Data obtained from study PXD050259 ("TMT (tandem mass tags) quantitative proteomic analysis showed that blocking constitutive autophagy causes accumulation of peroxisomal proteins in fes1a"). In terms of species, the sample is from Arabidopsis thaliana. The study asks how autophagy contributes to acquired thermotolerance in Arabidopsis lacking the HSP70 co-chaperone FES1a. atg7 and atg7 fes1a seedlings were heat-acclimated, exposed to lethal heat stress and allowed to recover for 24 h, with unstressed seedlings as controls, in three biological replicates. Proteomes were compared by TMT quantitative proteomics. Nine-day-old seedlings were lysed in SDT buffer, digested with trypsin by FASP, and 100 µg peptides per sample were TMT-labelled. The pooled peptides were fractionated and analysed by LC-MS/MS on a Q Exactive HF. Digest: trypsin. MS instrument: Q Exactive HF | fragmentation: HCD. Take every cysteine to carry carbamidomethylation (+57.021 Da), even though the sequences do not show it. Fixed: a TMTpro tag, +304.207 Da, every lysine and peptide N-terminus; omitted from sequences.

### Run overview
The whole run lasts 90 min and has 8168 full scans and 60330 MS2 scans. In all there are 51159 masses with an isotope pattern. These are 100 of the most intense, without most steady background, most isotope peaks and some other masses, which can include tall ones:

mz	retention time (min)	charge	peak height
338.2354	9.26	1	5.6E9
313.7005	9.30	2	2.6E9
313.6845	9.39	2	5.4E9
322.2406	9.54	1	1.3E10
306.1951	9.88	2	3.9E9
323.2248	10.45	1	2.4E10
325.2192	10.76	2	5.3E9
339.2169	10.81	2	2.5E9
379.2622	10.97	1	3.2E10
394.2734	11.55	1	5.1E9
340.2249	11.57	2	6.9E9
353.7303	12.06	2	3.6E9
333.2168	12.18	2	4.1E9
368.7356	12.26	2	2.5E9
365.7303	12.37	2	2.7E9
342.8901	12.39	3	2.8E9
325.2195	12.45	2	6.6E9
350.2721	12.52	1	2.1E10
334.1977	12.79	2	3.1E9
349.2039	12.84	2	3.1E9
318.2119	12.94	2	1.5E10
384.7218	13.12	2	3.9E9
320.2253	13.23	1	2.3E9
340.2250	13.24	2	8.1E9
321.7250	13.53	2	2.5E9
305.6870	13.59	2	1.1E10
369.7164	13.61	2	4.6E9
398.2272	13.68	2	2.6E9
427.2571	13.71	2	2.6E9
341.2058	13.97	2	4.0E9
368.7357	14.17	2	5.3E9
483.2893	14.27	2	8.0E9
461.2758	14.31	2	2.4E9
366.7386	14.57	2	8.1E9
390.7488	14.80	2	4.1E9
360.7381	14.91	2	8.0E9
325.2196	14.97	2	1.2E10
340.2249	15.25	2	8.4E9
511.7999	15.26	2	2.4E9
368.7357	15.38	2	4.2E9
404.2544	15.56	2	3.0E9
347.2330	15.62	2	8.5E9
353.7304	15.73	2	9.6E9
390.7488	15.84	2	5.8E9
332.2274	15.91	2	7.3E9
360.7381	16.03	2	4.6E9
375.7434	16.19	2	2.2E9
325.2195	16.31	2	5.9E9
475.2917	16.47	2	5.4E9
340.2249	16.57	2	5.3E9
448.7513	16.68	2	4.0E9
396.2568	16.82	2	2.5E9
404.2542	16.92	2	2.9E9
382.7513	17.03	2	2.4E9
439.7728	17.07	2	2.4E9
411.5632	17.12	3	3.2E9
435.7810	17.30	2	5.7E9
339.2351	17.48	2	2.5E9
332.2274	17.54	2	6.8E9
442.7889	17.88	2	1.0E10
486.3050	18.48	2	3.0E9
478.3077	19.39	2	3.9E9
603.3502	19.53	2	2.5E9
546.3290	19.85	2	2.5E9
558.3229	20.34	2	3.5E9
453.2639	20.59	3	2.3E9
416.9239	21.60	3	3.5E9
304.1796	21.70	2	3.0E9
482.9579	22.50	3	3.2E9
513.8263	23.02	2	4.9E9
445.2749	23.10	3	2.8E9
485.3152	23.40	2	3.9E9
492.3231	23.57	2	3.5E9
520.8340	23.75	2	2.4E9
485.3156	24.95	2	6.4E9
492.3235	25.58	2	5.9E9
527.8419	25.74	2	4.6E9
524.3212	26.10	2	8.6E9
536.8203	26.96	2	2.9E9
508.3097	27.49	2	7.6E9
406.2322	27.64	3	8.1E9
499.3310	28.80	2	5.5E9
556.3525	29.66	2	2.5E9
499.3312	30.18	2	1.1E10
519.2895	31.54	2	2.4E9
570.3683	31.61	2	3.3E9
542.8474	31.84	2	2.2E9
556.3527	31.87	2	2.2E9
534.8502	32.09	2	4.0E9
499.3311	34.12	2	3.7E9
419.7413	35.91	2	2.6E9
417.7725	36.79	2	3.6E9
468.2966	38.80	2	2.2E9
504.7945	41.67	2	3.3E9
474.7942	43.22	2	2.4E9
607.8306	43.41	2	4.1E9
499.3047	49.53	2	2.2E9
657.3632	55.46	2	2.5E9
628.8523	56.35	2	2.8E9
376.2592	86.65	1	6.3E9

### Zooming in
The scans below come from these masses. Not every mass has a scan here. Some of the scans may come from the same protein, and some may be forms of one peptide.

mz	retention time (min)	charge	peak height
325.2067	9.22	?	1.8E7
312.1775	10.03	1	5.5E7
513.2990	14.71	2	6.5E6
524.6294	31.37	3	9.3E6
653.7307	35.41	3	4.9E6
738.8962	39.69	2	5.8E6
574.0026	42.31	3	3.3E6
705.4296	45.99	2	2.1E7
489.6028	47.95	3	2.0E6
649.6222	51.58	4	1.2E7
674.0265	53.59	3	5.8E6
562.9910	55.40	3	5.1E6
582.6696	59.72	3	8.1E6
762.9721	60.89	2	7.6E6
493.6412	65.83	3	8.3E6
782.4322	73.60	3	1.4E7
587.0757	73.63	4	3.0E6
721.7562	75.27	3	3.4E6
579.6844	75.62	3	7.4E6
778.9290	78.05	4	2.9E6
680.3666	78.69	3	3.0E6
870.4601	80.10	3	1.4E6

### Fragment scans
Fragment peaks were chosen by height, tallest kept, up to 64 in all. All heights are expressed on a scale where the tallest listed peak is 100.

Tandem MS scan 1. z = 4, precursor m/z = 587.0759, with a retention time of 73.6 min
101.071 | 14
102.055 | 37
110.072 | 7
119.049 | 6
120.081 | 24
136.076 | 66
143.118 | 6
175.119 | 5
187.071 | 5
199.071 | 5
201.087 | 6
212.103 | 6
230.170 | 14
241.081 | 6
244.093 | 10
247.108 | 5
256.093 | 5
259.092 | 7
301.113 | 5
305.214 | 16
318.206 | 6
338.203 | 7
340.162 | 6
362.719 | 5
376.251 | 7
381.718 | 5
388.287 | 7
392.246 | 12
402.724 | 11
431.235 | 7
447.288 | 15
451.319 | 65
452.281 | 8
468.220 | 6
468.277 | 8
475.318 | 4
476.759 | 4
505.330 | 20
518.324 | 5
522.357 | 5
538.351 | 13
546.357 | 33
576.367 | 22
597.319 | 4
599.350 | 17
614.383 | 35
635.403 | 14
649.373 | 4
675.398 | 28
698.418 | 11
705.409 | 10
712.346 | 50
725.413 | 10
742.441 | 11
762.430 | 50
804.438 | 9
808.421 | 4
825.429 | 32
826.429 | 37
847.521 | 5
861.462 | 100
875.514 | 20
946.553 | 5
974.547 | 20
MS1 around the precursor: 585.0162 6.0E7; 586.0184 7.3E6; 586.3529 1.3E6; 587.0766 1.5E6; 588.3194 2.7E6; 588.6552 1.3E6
Best candidate: SLAEGLVDQGSEIQYK
Assignment confidence: very strong
Source protein: Prolycopene isomerase, chloroplastic (CRTISO, Q9M9Y8)
Ions assigned: 101.071 -> imm Q | 102.055 -> imm E | 136.076 -> imm Y | 301.113 -> DQG internal | 305.214 -> intact tag | 392.246 -> b1 | 451.319 -> y1 | 505.330 -> b2 | 576.367 -> b3 | 614.383 -> y2 | 705.409 -> b4 | 725.413 -> y3-NH3 | 742.441 -> y3 | 762.430 -> b5 | 847.521 -> a6 | 875.514 -> b6

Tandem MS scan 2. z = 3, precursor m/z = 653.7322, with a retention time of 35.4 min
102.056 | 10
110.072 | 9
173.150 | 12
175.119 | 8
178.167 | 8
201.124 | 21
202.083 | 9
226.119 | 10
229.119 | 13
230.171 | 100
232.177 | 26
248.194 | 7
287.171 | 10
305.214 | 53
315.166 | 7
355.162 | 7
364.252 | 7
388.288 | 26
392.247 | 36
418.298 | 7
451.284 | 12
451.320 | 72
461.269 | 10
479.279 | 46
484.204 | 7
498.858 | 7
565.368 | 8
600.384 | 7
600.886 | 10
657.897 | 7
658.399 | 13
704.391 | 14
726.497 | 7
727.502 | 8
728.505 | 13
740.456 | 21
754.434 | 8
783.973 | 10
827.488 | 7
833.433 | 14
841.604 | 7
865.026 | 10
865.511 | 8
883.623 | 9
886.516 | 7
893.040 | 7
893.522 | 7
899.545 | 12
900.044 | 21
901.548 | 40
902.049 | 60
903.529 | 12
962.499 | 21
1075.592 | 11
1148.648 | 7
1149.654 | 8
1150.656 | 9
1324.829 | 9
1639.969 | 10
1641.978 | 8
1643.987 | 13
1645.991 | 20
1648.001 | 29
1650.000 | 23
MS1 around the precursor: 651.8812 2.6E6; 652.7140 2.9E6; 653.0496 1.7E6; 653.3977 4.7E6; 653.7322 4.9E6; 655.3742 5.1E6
Best candidate: SSPQEEIKK via the M+1 peak
Assignment confidence: very strong
Source protein: SH3 domain-containing protein 1 (SH3P1, Q9C865)
Ions assigned: 102.056 -> imm E | 305.214 -> intact tag | 355.162 -> PQE internal | 364.252 -> a1 | 392.247 -> b1 | 451.284 -> a2 | 451.320 -> y1 | 461.269 -> b2-H2O | 479.279 -> b2 | 484.204 -> PQEE internal | 498.858 -> y3^2+ | 704.391 -> b4 | 740.456 -> y7^2+ | 754.434 -> b8^2+ | 783.973 -> y8^2+ | 833.433 -> b5 | 883.623 -> y2

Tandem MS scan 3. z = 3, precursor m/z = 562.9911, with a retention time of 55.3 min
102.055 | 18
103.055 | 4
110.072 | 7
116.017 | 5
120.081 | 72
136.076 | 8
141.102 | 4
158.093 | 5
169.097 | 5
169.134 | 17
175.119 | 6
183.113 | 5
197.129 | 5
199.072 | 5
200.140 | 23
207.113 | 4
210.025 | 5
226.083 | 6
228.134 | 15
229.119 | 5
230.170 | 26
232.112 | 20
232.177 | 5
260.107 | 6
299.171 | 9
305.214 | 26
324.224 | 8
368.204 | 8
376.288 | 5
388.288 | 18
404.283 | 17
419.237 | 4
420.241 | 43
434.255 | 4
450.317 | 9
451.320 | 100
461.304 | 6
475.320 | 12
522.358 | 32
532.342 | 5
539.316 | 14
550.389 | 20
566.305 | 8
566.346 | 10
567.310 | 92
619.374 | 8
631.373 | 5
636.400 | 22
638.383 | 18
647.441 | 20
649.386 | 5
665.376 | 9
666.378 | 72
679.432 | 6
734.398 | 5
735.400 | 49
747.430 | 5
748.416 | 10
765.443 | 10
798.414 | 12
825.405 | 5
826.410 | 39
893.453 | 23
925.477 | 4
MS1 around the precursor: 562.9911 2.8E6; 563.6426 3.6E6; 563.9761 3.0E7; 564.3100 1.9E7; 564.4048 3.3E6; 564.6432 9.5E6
Best candidate: VASSEDFPVK
Assignment confidence: very strong
Source protein: Exportin-T (PSD, Q7PC79)
Ions assigned: 102.055 -> imm E | 120.081 -> imm F | 305.214 -> intact tag | 324.224 -> y3^2+ | 376.288 -> a1 | 404.283 -> b1 | 451.320 -> y1 | 475.320 -> b2 | 550.389 -> y2 | 631.373 -> b4-H2O | 647.441 -> y3 | 649.386 -> b4 | 893.453 -> b6
Apparently also in the isolation window: DFVCVENAK (3+, m/z 563.98): 522.358 -> y2 | 567.310 -> b2 | 636.400 -> y3 | 666.378 -> b3 | 765.443 -> y4 | 826.410 -> b4 | 925.477 -> b5

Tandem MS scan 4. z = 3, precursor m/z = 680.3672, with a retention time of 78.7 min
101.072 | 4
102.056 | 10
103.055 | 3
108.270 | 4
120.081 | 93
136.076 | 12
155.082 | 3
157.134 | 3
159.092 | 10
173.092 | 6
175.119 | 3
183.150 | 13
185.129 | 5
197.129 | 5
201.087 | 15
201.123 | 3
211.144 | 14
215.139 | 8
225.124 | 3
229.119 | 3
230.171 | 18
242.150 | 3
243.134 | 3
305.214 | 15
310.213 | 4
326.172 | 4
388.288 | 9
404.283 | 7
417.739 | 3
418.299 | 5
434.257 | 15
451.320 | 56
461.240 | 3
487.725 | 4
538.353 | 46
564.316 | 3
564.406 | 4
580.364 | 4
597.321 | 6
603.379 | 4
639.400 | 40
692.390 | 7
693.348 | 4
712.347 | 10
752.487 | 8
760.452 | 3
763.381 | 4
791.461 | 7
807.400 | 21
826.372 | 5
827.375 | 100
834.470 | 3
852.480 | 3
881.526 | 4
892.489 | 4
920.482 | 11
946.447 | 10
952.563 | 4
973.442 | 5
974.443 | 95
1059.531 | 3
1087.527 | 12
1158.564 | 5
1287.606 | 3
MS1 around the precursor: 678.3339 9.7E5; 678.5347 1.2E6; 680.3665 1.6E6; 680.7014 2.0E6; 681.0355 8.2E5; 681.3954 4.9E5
Best candidate: EYDDFIAELTSK
Assignment confidence: very strong
Source protein: Prolycopene isomerase, chloroplastic (CRTISO, Q9M9Y8)
Ions assigned: 102.056 -> imm E | 120.081 -> imm F | 136.076 -> imm Y | 157.134 -> IA-CO internal | 173.092 -> AE-CO internal | 185.129 -> IA internal | 197.129 -> LT-H2O internal | 201.087 -> AE internal | 215.139 -> LT internal | 225.124 -> EL-H2O internal | 243.134 -> EL internal | 305.214 -> intact tag | 434.257 -> b1 | 451.320 -> y1 | 461.240 -> FIAE internal | 538.353 -> y2 | 597.321 -> b2 | 639.400 -> y3 | 712.347 -> b3 | 752.487 -> y4 | 827.375 -> b4 | 881.526 -> y5 | 946.447 -> a5 | 952.563 -> y6 | 974.443 -> b5 | 1059.531 -> a6 | 1087.527 -> b6 | 1158.564 -> b7 | 1287.606 -> b8

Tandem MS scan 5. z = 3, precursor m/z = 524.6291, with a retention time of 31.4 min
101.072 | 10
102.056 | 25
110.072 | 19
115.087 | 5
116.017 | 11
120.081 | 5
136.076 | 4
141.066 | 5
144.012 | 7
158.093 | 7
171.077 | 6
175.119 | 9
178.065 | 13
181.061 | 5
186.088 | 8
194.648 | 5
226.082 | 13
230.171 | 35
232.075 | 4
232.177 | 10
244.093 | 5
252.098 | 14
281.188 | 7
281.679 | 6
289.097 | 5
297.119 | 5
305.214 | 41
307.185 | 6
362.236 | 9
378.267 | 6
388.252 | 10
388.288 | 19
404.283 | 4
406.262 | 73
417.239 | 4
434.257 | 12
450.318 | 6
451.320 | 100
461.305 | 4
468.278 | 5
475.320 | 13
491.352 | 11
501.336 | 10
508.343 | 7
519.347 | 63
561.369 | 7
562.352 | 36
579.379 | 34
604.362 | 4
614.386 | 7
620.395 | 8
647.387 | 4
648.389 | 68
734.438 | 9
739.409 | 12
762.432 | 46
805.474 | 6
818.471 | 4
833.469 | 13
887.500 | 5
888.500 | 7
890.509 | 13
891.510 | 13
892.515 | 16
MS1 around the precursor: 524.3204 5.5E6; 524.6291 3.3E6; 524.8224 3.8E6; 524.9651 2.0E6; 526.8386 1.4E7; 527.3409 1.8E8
Best candidate: TIENACQK
Assignment confidence: very strong
Source protein: Saposin B-type domain-containing protein (C24_LOCUS19636, A0A5S9XX06)
Ions assigned: 101.072 -> imm Q | 102.056 -> imm E | 158.093 -> NA-CO internal | 186.088 -> NA internal | 226.082 -> EN-H2O internal | 232.075 -> AC internal | 244.093 -> EN internal | 281.679 -> y2-NH3^2+ | 289.097 -> CQ internal | 305.214 -> intact tag | 378.267 -> a1 | 406.262 -> b1 | 451.320 -> y1 | 491.352 -> a2 | 501.336 -> b2-H2O | 519.347 -> b2 | 561.369 -> y2-H2O | 562.352 -> y2-NH3 | 579.379 -> y2 | 620.395 -> a3 | 648.389 -> b3 | 734.438 -> a4 | 739.409 -> y3 | 762.432 -> b4 | 805.474 -> a5 | 833.469 -> b5

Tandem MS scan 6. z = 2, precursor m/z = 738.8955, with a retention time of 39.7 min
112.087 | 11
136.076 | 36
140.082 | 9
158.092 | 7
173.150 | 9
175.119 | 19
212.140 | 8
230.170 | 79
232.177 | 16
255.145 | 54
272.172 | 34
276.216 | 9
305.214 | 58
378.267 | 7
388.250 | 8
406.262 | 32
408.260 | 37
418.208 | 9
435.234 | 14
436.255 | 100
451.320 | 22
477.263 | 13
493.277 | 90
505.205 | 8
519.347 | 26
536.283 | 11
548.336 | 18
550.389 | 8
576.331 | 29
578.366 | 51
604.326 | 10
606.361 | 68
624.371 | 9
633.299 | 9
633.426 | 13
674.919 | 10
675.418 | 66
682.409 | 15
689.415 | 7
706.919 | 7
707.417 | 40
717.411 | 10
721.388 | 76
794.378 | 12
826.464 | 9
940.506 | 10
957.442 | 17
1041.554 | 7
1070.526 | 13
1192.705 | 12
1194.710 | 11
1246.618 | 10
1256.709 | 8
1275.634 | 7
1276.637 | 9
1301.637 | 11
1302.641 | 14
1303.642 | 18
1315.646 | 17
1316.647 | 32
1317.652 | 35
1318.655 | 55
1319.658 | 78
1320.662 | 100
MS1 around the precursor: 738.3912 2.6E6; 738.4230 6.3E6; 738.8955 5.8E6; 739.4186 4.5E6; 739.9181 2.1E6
Best candidate: TIYGSNTYPR via the M+1 peak
Assignment confidence: very strong
Source protein: Calcium-transporting ATPase 8, plasma membrane-type (ACA8, Q9LF79)
Ions assigned: 112.087 -> imm R-NH3 | 136.076 -> imm Y | 158.092 -> y1-NH3 | 175.119 -> y1 | 255.145 -> y2-NH3 | 272.172 -> y2 | 305.214 -> intact tag | 378.267 -> a1 | 406.262 -> b1 | 418.208 -> y3-NH3 | 435.234 -> y3 | 519.347 -> b2 | 536.283 -> y4 | 633.299 -> y5-NH3 | 682.409 -> b3 | 794.378 -> y7 | 826.464 -> b5 | 940.506 -> b6 | 957.442 -> y8 | 1041.554 -> b7 | 1070.526 -> y9

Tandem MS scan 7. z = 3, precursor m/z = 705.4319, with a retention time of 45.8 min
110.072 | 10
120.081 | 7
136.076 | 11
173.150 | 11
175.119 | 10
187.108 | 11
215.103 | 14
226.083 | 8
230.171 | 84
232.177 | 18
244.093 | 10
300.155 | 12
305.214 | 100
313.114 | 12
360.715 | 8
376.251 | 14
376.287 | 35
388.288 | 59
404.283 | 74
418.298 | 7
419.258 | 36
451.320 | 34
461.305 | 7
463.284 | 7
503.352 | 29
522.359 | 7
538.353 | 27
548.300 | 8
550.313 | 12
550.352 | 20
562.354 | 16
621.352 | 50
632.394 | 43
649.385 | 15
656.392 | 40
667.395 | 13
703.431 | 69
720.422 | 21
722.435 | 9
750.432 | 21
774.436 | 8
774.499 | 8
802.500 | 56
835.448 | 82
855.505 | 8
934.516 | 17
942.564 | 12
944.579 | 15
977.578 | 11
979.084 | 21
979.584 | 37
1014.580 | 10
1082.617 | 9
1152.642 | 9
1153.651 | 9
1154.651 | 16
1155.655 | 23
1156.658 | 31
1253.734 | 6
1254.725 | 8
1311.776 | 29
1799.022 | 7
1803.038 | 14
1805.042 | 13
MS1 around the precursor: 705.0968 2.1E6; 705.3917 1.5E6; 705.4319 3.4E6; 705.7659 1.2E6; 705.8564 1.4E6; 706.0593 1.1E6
Best candidate: none found

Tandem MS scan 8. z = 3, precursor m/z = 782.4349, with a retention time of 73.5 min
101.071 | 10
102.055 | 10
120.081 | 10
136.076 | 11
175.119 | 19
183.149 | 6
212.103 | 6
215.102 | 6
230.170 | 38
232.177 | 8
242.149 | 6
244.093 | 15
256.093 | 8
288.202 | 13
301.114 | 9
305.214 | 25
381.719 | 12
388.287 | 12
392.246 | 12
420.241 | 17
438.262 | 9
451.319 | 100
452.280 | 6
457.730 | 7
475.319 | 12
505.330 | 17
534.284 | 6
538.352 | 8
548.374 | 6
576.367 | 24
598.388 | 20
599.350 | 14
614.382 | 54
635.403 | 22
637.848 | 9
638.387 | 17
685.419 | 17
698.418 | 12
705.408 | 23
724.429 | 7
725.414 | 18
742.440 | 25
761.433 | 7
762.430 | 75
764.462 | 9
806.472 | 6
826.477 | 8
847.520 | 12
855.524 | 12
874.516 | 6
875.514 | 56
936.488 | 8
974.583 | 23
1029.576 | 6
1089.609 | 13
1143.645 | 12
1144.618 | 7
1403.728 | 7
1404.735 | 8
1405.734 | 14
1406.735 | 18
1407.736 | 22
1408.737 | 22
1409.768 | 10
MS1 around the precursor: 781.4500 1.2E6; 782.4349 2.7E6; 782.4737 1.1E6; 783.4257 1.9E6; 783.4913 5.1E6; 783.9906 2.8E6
Same neutral mass as scan 1, at another charge and at about the same time. Recurring here: that scan's b2, b3, b4, b5, b6, y1, y2 and y3.
Best candidate: SLAEGLVDQGSEIQYK
Assignment confidence: very strong
Source protein: Prolycopene isomerase, chloroplastic (CRTISO, Q9M9Y8)
Ions assigned: 101.071 -> imm Q | 102.055 -> imm E | 136.076 -> imm Y | 215.102 -> VD internal | 242.149 -> IQ internal | 244.093 -> DQ internal | 301.114 -> DQG internal | 305.214 -> intact tag | 392.246 -> b1 | 451.319 -> y1 | 505.330 -> b2 | 548.374 -> a3 | 576.367 -> b3 | 614.382 -> y2 | 705.408 -> b4 | 724.429 -> y3-H2O | 725.414 -> y3-NH3 | 742.440 -> y3 | 762.430 -> b5 | 847.520 -> a6 | 855.524 -> y4 | 875.514 -> b6 | 974.583 -> b7 | 1089.609 -> b8

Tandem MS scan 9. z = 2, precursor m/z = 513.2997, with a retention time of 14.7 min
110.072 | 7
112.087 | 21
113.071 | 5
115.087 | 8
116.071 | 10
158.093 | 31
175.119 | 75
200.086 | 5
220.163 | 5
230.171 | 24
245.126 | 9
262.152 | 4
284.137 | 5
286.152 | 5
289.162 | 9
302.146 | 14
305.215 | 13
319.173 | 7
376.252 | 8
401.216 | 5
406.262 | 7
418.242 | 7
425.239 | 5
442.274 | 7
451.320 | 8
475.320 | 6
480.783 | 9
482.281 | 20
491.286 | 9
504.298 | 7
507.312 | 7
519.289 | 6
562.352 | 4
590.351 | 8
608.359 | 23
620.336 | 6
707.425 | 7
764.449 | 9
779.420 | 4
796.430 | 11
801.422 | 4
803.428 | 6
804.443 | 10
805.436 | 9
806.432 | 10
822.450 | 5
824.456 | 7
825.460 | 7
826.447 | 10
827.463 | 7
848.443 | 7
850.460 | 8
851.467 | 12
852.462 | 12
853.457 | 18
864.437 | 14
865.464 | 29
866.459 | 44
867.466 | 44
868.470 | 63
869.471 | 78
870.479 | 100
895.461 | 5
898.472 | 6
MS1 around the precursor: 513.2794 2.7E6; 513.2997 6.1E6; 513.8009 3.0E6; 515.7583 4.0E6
Best candidate: TTTVGSR
Assignment confidence: very strong
Source protein: E3 ubiquitin-protein ligase BRE1-like 2 (HUB2, Q9C895)
Ions assigned: 112.087 -> imm R-NH3 | 158.093 -> y1-NH3 | 175.119 -> y1 | 245.126 -> y2-NH3 | 262.152 -> y2 | 302.146 -> y3-NH3 | 305.215 -> intact tag | 319.173 -> y3 | 401.216 -> y4-NH3 | 406.262 -> b1 | 418.242 -> y4 | 504.298 -> precursor-H2O^2+ | 507.312 -> b2 | 519.289 -> y5 | 590.351 -> b3-H2O | 608.359 -> b3 | 620.336 -> y6 | 707.425 -> b4 | 764.449 -> b5

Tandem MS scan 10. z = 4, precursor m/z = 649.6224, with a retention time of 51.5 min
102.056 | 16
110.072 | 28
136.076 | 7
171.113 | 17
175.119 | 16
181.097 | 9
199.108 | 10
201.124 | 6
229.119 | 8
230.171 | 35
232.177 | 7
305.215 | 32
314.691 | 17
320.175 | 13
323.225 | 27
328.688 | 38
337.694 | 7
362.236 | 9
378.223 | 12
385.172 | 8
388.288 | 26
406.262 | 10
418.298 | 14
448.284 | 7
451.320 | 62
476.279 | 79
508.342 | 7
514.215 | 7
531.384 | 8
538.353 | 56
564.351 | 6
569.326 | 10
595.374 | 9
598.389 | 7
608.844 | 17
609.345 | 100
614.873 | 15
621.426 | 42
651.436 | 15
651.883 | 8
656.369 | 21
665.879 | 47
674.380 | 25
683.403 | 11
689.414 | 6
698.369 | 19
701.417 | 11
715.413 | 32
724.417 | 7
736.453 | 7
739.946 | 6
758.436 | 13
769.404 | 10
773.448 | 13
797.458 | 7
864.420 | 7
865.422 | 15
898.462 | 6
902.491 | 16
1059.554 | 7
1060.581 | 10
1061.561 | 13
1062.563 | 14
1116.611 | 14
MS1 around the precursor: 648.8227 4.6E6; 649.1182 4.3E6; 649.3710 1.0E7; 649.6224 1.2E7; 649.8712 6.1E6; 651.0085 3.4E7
Best candidate: TYEAEKVPTGEELSK via the M+2 peak
Assignment confidence: very strong
Source protein: Calcium-transporting ATPase 8, plasma membrane-type (ACA8, Q9LF79)
Ions assigned: 102.056 -> imm E | 136.076 -> imm Y | 305.215 -> intact tag | 385.172 -> PTGE internal | 406.262 -> b1 | 451.320 -> y1 | 514.215 -> PTGEE internal | 538.353 -> y2 | 569.326 -> b2 | 651.436 -> y3 | 665.879 -> b6^2+ | 698.369 -> b3 | 715.413 -> b7^2+ | 769.404 -> b4

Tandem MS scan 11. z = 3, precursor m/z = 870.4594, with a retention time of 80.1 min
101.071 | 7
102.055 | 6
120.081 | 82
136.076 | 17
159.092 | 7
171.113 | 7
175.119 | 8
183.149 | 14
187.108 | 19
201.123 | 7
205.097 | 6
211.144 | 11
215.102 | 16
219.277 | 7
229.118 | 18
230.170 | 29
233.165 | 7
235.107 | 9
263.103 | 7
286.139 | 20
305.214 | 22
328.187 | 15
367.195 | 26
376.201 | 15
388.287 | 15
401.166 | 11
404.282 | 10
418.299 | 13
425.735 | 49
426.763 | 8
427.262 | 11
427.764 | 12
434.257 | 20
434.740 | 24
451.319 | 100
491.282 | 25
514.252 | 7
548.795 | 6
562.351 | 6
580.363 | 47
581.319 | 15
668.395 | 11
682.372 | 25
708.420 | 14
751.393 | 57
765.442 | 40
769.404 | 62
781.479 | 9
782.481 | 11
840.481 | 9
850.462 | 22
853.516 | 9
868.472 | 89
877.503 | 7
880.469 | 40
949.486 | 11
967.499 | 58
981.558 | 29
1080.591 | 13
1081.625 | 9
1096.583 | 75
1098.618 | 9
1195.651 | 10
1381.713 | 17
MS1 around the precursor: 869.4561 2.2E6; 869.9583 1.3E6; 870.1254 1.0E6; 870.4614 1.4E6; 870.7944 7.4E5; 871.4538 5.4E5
Best candidate: EFTSVIDVADFLSN(deam)GQEK via the M+1 peak
Assignment confidence: strong
Source protein: Thylakoid lumenal 15.0 kDa protein 2, chloroplastic (At5g52970, Q9LVV5)
Ions assigned: 101.071 -> imm Q | 102.055 -> imm E | 120.081 -> imm F | 171.113 -> VA internal | 187.108 -> SV internal | 201.123 -> LS internal | 215.102 -> DV internal | 229.118 -> ID internal | 235.107 -> DF-CO internal | 263.103 -> DF internal | 286.139 -> DVA internal | 305.214 -> intact tag | 328.187 -> VID internal | 401.166 -> DVAD internal | 434.257 -> b1 | 451.319 -> y1 | 562.351 -> y2-H2O | 580.363 -> y2 | 581.319 -> b2 | 682.372 -> b3 | 708.420 -> y3 | 751.393 -> b4-H2O | 765.442 -> y4 | 769.404 -> b4 | 840.481 -> a5 | 850.462 -> b5-H2O | 868.472 -> b5 | 880.469 -> y5 | 949.486 -> y6-H2O | 967.499 -> y6 | 981.558 -> b6 | 1080.591 -> y7 | 1096.583 -> b7 | 1195.651 -> b8 | 1381.713 -> b10

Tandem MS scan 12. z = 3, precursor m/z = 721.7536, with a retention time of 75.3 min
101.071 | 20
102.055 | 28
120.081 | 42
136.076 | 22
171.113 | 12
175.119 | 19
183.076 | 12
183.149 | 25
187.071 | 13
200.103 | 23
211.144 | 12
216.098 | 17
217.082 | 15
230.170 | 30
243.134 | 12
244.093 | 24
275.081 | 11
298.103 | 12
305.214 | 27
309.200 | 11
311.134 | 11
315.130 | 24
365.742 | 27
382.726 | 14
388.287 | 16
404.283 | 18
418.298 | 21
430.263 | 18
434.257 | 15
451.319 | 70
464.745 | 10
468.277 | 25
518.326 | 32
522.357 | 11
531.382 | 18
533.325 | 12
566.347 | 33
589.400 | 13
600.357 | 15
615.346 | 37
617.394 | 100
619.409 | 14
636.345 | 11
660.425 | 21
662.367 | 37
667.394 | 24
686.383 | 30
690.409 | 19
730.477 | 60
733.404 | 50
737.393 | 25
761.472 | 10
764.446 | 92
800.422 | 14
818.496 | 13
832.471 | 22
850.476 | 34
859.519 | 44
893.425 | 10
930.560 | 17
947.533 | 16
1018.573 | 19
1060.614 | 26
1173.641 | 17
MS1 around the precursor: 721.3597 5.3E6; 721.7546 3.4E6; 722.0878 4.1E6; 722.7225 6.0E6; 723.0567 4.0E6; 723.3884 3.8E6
Best candidate: VNVIEAQDLIPTDK
Assignment confidence: very strong
Source protein: FT-interacting protein 3 (FTIP3, Q9M2R0) (or a close relative)
Ions assigned: 101.071 -> imm Q | 102.055 -> imm E | 305.214 -> intact tag | 315.130 -> AQD internal | 382.726 -> y4^2+ | 404.283 -> b1 | 430.263 -> y5-H2O^2+ | 451.319 -> y1 | 518.326 -> b2 | 566.347 -> y2 | 589.400 -> a3 | 617.394 -> b3 | 667.394 -> y3 | 730.477 -> b4 | 764.446 -> y4 | 859.519 -> b5 | 930.560 -> b6 | 1173.641 -> b8
Apparently also in the isolation window: EVEAVCNPIITAVYQR (3+, m/z 722.72): 175.119 -> y1 | 533.325 -> b2 | 636.345 -> y5 | 662.367 -> b3 | 733.404 -> b4 | 737.393 -> y6 | 832.471 -> b5 | 850.476 -> y7 | 1060.614 -> y9

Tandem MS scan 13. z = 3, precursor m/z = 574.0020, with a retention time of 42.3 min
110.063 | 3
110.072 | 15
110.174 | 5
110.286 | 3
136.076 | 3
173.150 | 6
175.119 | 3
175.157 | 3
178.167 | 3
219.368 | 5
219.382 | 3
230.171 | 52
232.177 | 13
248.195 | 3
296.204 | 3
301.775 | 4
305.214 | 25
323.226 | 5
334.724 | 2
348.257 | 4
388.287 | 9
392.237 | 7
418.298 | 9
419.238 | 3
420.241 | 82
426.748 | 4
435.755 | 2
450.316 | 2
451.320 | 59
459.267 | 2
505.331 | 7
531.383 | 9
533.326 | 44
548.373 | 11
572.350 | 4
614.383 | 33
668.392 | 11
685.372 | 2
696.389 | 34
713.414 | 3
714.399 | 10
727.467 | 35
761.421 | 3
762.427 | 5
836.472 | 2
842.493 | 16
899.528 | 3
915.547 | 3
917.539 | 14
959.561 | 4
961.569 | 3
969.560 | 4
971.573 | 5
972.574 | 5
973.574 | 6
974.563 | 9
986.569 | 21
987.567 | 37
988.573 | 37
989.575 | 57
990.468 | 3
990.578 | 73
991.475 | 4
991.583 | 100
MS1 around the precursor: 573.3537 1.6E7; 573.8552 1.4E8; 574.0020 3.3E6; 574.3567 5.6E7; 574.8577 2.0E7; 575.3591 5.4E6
Best candidate: LIHDSVSDPK via the M+1 peak
Assignment confidence: moderate
Source protein: hypothetical protein (AT9943_LOCUS7923, A0A7G2EEJ6), if the peptide is right
Ions assigned: 110.072 -> imm H | 305.214 -> intact tag | 334.724 -> b3^2+ | 392.237 -> b4^2+ | 418.298 -> b1 | 426.748 -> b5-H2O^2+ | 435.755 -> b5^2+ | 451.320 -> y1 | 531.383 -> b2 | 548.373 -> y2 | 969.560 -> b6

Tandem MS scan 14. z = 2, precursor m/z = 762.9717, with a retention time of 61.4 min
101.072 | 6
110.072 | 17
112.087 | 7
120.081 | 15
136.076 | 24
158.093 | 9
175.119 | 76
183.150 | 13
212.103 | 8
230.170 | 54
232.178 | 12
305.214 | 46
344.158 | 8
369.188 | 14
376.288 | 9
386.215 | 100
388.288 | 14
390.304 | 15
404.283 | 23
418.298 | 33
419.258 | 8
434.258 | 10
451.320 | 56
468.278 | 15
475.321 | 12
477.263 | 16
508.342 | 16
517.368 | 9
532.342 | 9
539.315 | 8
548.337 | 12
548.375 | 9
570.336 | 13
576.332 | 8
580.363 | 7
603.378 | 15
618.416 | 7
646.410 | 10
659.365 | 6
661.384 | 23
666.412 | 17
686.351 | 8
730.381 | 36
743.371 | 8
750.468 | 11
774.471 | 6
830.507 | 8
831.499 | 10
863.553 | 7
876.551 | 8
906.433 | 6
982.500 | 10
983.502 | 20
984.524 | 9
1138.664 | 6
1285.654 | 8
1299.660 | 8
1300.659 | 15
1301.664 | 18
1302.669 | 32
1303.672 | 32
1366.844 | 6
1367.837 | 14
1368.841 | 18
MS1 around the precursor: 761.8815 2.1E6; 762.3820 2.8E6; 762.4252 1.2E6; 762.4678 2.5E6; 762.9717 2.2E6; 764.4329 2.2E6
Best candidate: VAADIGLEK via the M+1 peak
Assignment confidence: moderate
Other possibilities: IGEGIGKSR - very weak
More than one sequence is compatible with the scan.
Source protein: Prolycopene isomerase, chloroplastic (CRTISO, Q9M9Y8), if the peptide is right
Ions assigned (top candidate): 305.214 -> intact tag | 376.288 -> a1 | 404.283 -> b1 | 451.320 -> y1 | 475.321 -> b2 | 580.363 -> y2 | 661.384 -> b4 | 750.468 -> y4 | 774.471 -> b5 | 863.553 -> y5

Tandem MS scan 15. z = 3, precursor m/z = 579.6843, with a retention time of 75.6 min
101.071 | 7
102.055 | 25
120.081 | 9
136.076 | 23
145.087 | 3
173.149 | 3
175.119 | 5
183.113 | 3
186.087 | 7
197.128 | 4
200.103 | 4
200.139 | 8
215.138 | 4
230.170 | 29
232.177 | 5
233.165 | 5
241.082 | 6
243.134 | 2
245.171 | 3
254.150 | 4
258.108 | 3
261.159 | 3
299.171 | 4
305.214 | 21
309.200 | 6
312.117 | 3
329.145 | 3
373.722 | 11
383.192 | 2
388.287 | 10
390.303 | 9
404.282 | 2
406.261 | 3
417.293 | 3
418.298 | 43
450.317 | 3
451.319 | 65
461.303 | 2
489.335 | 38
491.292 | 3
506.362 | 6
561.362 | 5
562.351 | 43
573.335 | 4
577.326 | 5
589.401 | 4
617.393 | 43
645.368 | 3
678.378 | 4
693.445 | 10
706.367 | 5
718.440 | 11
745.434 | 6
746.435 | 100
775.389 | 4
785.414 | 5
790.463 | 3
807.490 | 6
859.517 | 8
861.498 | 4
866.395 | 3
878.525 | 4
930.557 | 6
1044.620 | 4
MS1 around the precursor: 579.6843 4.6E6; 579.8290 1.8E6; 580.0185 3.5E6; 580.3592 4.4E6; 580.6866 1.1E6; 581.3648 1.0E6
Best candidate: IAQEIANLEK
Assignment confidence: very strong
Source protein: Thylakoid lumenal 15.0 kDa protein 2, chloroplastic (At5g52970, Q9LVV5)
Ions assigned: 101.071 -> imm Q | 102.055 -> imm E | 186.087 -> AN internal | 200.103 -> AQ internal | 215.138 -> EI-CO internal | 243.134 -> EI internal | 258.108 -> QE internal | 299.171 -> IAN internal | 305.214 -> intact tag | 329.145 -> AQE internal | 390.303 -> a1 | 418.298 -> b1 | 451.319 -> y1 | 489.335 -> b2 | 562.351 -> y2-H2O | 589.401 -> a3 | 617.393 -> b3 | 693.445 -> y3 | 718.440 -> a4 | 746.435 -> b4 | 790.463 -> y4-NH3 | 807.490 -> y4 | 859.517 -> b5 | 861.498 -> y5-NH3 | 878.525 -> y5 | 930.557 -> b6

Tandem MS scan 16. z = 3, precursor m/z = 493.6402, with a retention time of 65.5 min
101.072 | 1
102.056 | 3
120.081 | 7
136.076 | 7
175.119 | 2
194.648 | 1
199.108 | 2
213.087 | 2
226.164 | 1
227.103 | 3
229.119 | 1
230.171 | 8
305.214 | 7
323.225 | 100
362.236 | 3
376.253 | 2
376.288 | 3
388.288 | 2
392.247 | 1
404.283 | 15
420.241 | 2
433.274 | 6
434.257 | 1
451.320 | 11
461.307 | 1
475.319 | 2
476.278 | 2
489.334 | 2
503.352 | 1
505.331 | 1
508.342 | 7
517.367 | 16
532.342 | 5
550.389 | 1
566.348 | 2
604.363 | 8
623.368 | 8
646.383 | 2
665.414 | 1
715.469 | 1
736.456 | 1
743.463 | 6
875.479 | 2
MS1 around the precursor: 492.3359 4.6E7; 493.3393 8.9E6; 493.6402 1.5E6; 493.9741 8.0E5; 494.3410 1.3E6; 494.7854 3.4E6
Best candidate: AIDLPDVK
Assignment confidence: strong
Source protein: Nucleoporin-like protein (At5g20200, F4K465)
Ions assigned: 226.164 -> y1^2+ | 305.214 -> intact tag | 376.253 -> b1 | 451.320 -> y1 | 489.334 -> b2 | 550.389 -> y2 | 604.363 -> b3 | 665.414 -> y3

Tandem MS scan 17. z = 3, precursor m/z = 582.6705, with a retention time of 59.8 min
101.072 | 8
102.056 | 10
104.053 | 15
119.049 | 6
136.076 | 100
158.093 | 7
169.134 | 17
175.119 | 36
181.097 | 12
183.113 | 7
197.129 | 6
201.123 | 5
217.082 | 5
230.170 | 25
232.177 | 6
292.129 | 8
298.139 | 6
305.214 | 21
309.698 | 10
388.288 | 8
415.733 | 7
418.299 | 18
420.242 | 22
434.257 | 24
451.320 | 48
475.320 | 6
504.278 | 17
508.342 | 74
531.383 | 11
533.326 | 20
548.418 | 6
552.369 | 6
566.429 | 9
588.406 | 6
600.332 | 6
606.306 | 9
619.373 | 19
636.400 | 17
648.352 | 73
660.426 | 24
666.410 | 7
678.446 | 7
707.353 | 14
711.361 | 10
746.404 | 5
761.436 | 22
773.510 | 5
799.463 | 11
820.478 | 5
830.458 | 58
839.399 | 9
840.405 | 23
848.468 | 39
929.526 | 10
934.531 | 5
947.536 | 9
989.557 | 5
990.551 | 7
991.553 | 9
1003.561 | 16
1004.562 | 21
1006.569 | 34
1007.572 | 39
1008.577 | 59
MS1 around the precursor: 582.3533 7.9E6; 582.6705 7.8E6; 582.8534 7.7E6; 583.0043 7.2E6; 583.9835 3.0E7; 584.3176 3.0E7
Best candidate: EVDLSVYQGK
Assignment confidence: very strong
Source protein: Probable glutathione peroxidase 5 (GPX5, Q9LYB4)
Ions assigned: 101.072 -> imm Q | 102.056 -> imm E | 136.076 -> imm Y | 183.113 -> LS-H2O internal | 201.123 -> LS internal | 292.129 -> YQ internal | 305.214 -> intact tag | 434.257 -> b1 | 451.320 -> y1 | 508.342 -> y2 | 533.326 -> b2 | 619.373 -> y3-NH3 | 636.400 -> y3 | 648.352 -> b3 | 761.436 -> b4 | 799.463 -> y4 | 820.478 -> a5 | 830.458 -> b5-H2O | 848.468 -> b5 | 929.526 -> b6-H2O | 947.536 -> b6

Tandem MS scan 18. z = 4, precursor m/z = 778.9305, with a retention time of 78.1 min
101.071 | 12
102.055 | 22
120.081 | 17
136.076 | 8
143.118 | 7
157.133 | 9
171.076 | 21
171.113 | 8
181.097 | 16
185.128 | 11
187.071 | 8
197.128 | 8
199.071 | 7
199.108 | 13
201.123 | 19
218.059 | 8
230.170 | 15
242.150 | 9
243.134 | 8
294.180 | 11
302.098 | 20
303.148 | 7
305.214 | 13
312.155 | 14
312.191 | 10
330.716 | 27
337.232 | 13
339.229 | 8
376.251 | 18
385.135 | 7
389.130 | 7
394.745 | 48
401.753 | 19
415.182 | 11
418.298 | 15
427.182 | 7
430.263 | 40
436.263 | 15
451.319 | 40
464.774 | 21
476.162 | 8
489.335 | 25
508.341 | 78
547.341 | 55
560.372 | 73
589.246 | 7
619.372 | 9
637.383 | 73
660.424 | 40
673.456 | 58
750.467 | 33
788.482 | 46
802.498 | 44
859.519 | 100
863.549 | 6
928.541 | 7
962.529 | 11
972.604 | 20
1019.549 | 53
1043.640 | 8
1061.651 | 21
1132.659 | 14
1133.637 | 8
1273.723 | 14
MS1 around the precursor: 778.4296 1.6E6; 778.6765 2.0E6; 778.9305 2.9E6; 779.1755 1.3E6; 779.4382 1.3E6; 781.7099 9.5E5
Best candidate: AIALECGILSSDADLSEPTLIEGK via the M+2 peak
Assignment confidence: very strong
Source protein: Calcium-transporting ATPase 8, plasma membrane-type (ACA8, Q9LF79)
Ions assigned: 102.055 -> imm E | 294.180 -> PTL-H2O internal | 302.098 -> DAD internal | 305.214 -> intact tag | 312.191 -> PTL internal | 376.251 -> b1 | 389.130 -> SDAD internal | 415.182 -> DADL internal | 451.319 -> y1 | 489.335 -> b2 | 508.341 -> y2 | 560.372 -> b3 | 619.372 -> y3-H2O | 637.383 -> y3 | 673.456 -> b4 | 750.467 -> y4 | 802.498 -> b5 | 863.549 -> y5 | 962.529 -> b6 | 1019.549 -> b7 | 1043.640 -> y7-H2O | 1061.651 -> y7

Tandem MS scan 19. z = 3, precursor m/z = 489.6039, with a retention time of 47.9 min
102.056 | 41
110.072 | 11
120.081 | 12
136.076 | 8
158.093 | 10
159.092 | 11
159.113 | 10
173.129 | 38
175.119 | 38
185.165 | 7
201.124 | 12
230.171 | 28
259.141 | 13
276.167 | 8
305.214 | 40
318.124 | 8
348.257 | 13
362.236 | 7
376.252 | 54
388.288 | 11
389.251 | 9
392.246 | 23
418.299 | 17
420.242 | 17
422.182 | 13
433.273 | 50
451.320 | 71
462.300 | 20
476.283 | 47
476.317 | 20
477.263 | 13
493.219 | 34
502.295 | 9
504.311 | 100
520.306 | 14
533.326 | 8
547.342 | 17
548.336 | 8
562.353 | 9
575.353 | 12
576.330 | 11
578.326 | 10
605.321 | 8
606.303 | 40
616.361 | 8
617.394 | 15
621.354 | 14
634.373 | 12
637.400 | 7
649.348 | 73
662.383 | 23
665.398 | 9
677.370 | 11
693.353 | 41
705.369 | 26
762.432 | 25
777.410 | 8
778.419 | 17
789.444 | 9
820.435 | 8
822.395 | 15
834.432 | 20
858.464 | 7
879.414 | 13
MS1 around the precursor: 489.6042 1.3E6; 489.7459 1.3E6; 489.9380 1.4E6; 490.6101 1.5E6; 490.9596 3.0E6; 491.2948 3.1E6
Best candidate: GASEIVLASCR
Assignment confidence: very strong
Source protein: Calcium-transporting ATPase 8, plasma membrane-type (ACA8, Q9LF79)
Ions assigned: 102.056 -> imm E | 158.093 -> y1-NH3 | 175.119 -> y1 | 305.214 -> intact tag | 318.124 -> y2-NH3 | 362.236 -> b1 | 422.182 -> y3 | 433.273 -> b2 | 493.219 -> y4 | 502.295 -> b3-H2O | 520.306 -> b3 | 606.303 -> y5 | 621.354 -> a4 | 649.348 -> b4 | 705.369 -> y6 | 762.432 -> b5
Apparently also in the isolation window: AGALGDSVTITR (3+, m/z 488.95): 276.167 -> y2 | 389.251 -> y3 | 504.311 -> b3 | 617.394 -> b4 | 789.444 -> b6

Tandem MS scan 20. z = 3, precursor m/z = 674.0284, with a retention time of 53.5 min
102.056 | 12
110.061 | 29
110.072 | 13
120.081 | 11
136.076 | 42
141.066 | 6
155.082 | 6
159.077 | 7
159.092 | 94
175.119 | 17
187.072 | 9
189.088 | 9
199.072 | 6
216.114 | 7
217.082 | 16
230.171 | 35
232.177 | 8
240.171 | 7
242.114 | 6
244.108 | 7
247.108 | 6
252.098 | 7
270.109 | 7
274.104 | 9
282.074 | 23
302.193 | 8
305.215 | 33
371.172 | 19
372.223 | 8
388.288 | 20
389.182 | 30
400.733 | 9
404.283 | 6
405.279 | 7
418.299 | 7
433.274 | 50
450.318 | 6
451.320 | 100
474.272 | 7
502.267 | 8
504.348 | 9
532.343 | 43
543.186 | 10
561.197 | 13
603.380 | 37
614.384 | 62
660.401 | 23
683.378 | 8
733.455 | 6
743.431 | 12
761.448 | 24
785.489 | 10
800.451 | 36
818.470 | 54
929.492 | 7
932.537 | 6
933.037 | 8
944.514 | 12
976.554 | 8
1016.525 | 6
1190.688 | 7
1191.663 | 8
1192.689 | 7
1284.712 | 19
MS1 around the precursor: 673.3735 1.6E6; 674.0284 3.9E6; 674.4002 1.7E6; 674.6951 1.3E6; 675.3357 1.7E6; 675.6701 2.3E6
Best candidate: QVAGTGWSEGEYK
Assignment confidence: very strong
Source protein: SH3 domain-containing protein 1 (SH3P1, Q9C865)
Ions assigned: 102.056 -> imm E | 136.076 -> imm Y | 141.066 -> GT-H2O internal | 159.077 -> GT internal | 159.092 -> imm W | 187.072 -> EG internal | 189.088 -> SE-CO internal | 199.072 -> SE-H2O internal | 216.114 -> GW-CO internal | 217.082 -> SE internal | 244.108 -> GW internal | 274.104 -> SEG internal | 305.215 -> intact tag | 405.279 -> a1 | 433.274 -> b1 | 451.320 -> y1 | 504.348 -> a2 | 532.343 -> b2 | 603.380 -> b3 | 614.384 -> y2 | 660.401 -> b4 | 733.455 -> a5 | 743.431 -> y3 | 761.448 -> b5 | 800.451 -> y4 | 818.470 -> b6 | 929.492 -> y5 | 1016.525 -> y6

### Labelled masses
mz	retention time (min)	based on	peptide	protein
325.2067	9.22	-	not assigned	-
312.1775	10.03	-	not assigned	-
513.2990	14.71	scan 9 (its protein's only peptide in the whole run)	TTTVGSR	HUB2 (rests on one peptide)
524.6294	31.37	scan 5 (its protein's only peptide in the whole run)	TIENACQK	Saposin B-type domain-containing protein (A0A5S9XX06) (rests on one peptide)
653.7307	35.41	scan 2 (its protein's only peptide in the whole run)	SSPQEEIKK via the M+1 peak	SH3P1 (rests on one peptide)
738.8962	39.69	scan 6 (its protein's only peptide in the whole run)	TIYGSNTYPR via the M+1 peak	ACA8 (rests on one peptide)
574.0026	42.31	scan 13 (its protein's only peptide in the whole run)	LIHDSVSDPK via the M+1 peak (uncertain)	hypothetical protein (A0A7G2EEJ6), if the peptide is right (rests on one peptide)
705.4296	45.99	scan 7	not assigned	-
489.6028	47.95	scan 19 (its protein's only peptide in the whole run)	GASEIVLASCR	ACA8 (rests on one peptide)
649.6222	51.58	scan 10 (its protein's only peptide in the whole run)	TYEAEKVPTGEELSK via the M+2 peak	ACA8 (rests on one peptide)
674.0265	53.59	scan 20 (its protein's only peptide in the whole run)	QVAGTGWSEGEYK	SH3P1 (rests on one peptide)
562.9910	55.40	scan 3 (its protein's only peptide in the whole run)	VASSEDFPVK	PSD (rests on one peptide)
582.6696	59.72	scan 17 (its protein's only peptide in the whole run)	EVDLSVYQGK	GPX5 (rests on one peptide)
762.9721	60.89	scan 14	VAADIGLEK via the M+1 peak (uncertain)	CRTISO, if the peptide is right
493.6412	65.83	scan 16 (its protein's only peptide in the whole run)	AIDLPDVK	Nucleoporin-like protein (F4K465) (rests on one peptide)
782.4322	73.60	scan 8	SLAEGLVDQGSEIQYK	CRTISO
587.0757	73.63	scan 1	SLAEGLVDQGSEIQYK	CRTISO
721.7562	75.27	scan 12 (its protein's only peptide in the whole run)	VNVIEAQDLIPTDK	FTIP3 (or a close relative) (rests on one peptide)
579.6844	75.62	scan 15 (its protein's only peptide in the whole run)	IAQEIANLEK	At5g52970 (rests on one peptide)
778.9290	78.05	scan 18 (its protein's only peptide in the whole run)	AIALECGILSSDADLSEPTLIEGK via the M+2 peak	ACA8 (rests on one peptide)
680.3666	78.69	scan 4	EYDDFIAELTSK	CRTISO
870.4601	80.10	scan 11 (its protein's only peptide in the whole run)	EFTSVIDVADFLSN(deam)GQEK via the M+1 peak	At5g52970 (rests on one peptide)

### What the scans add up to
- Scans 1, 4 and 8: 2 peptides of Prolycopene isomerase, chloroplastic (CRTISO, Q9M9Y8). These scans cover residues 180-191 and 311-326 of its 595 residues. Scan 14 may belong here too.
- Scans 2 and 20: 2 peptides of SH3 domain-containing protein 1 (SH3P1, Q9C865). These scans cover residues 341-349 and 397-409 of its 439 residues.
- Scans 6, 10, 18 and 19: 4 peptides of Calcium-transporting ATPase 8, plasma membrane-type (ACA8, Q9LF79). These scans cover residues 166-175, 599-609, 650-664 and 715-738 of its 1074 residues.
- Scans 11 and 15: 2 peptides of Thylakoid lumenal 15.0 kDa protein 2, chloroplastic (At5g52970, Q9LVV5). These scans cover residues 88-105 and 107-116 of its 223 residues.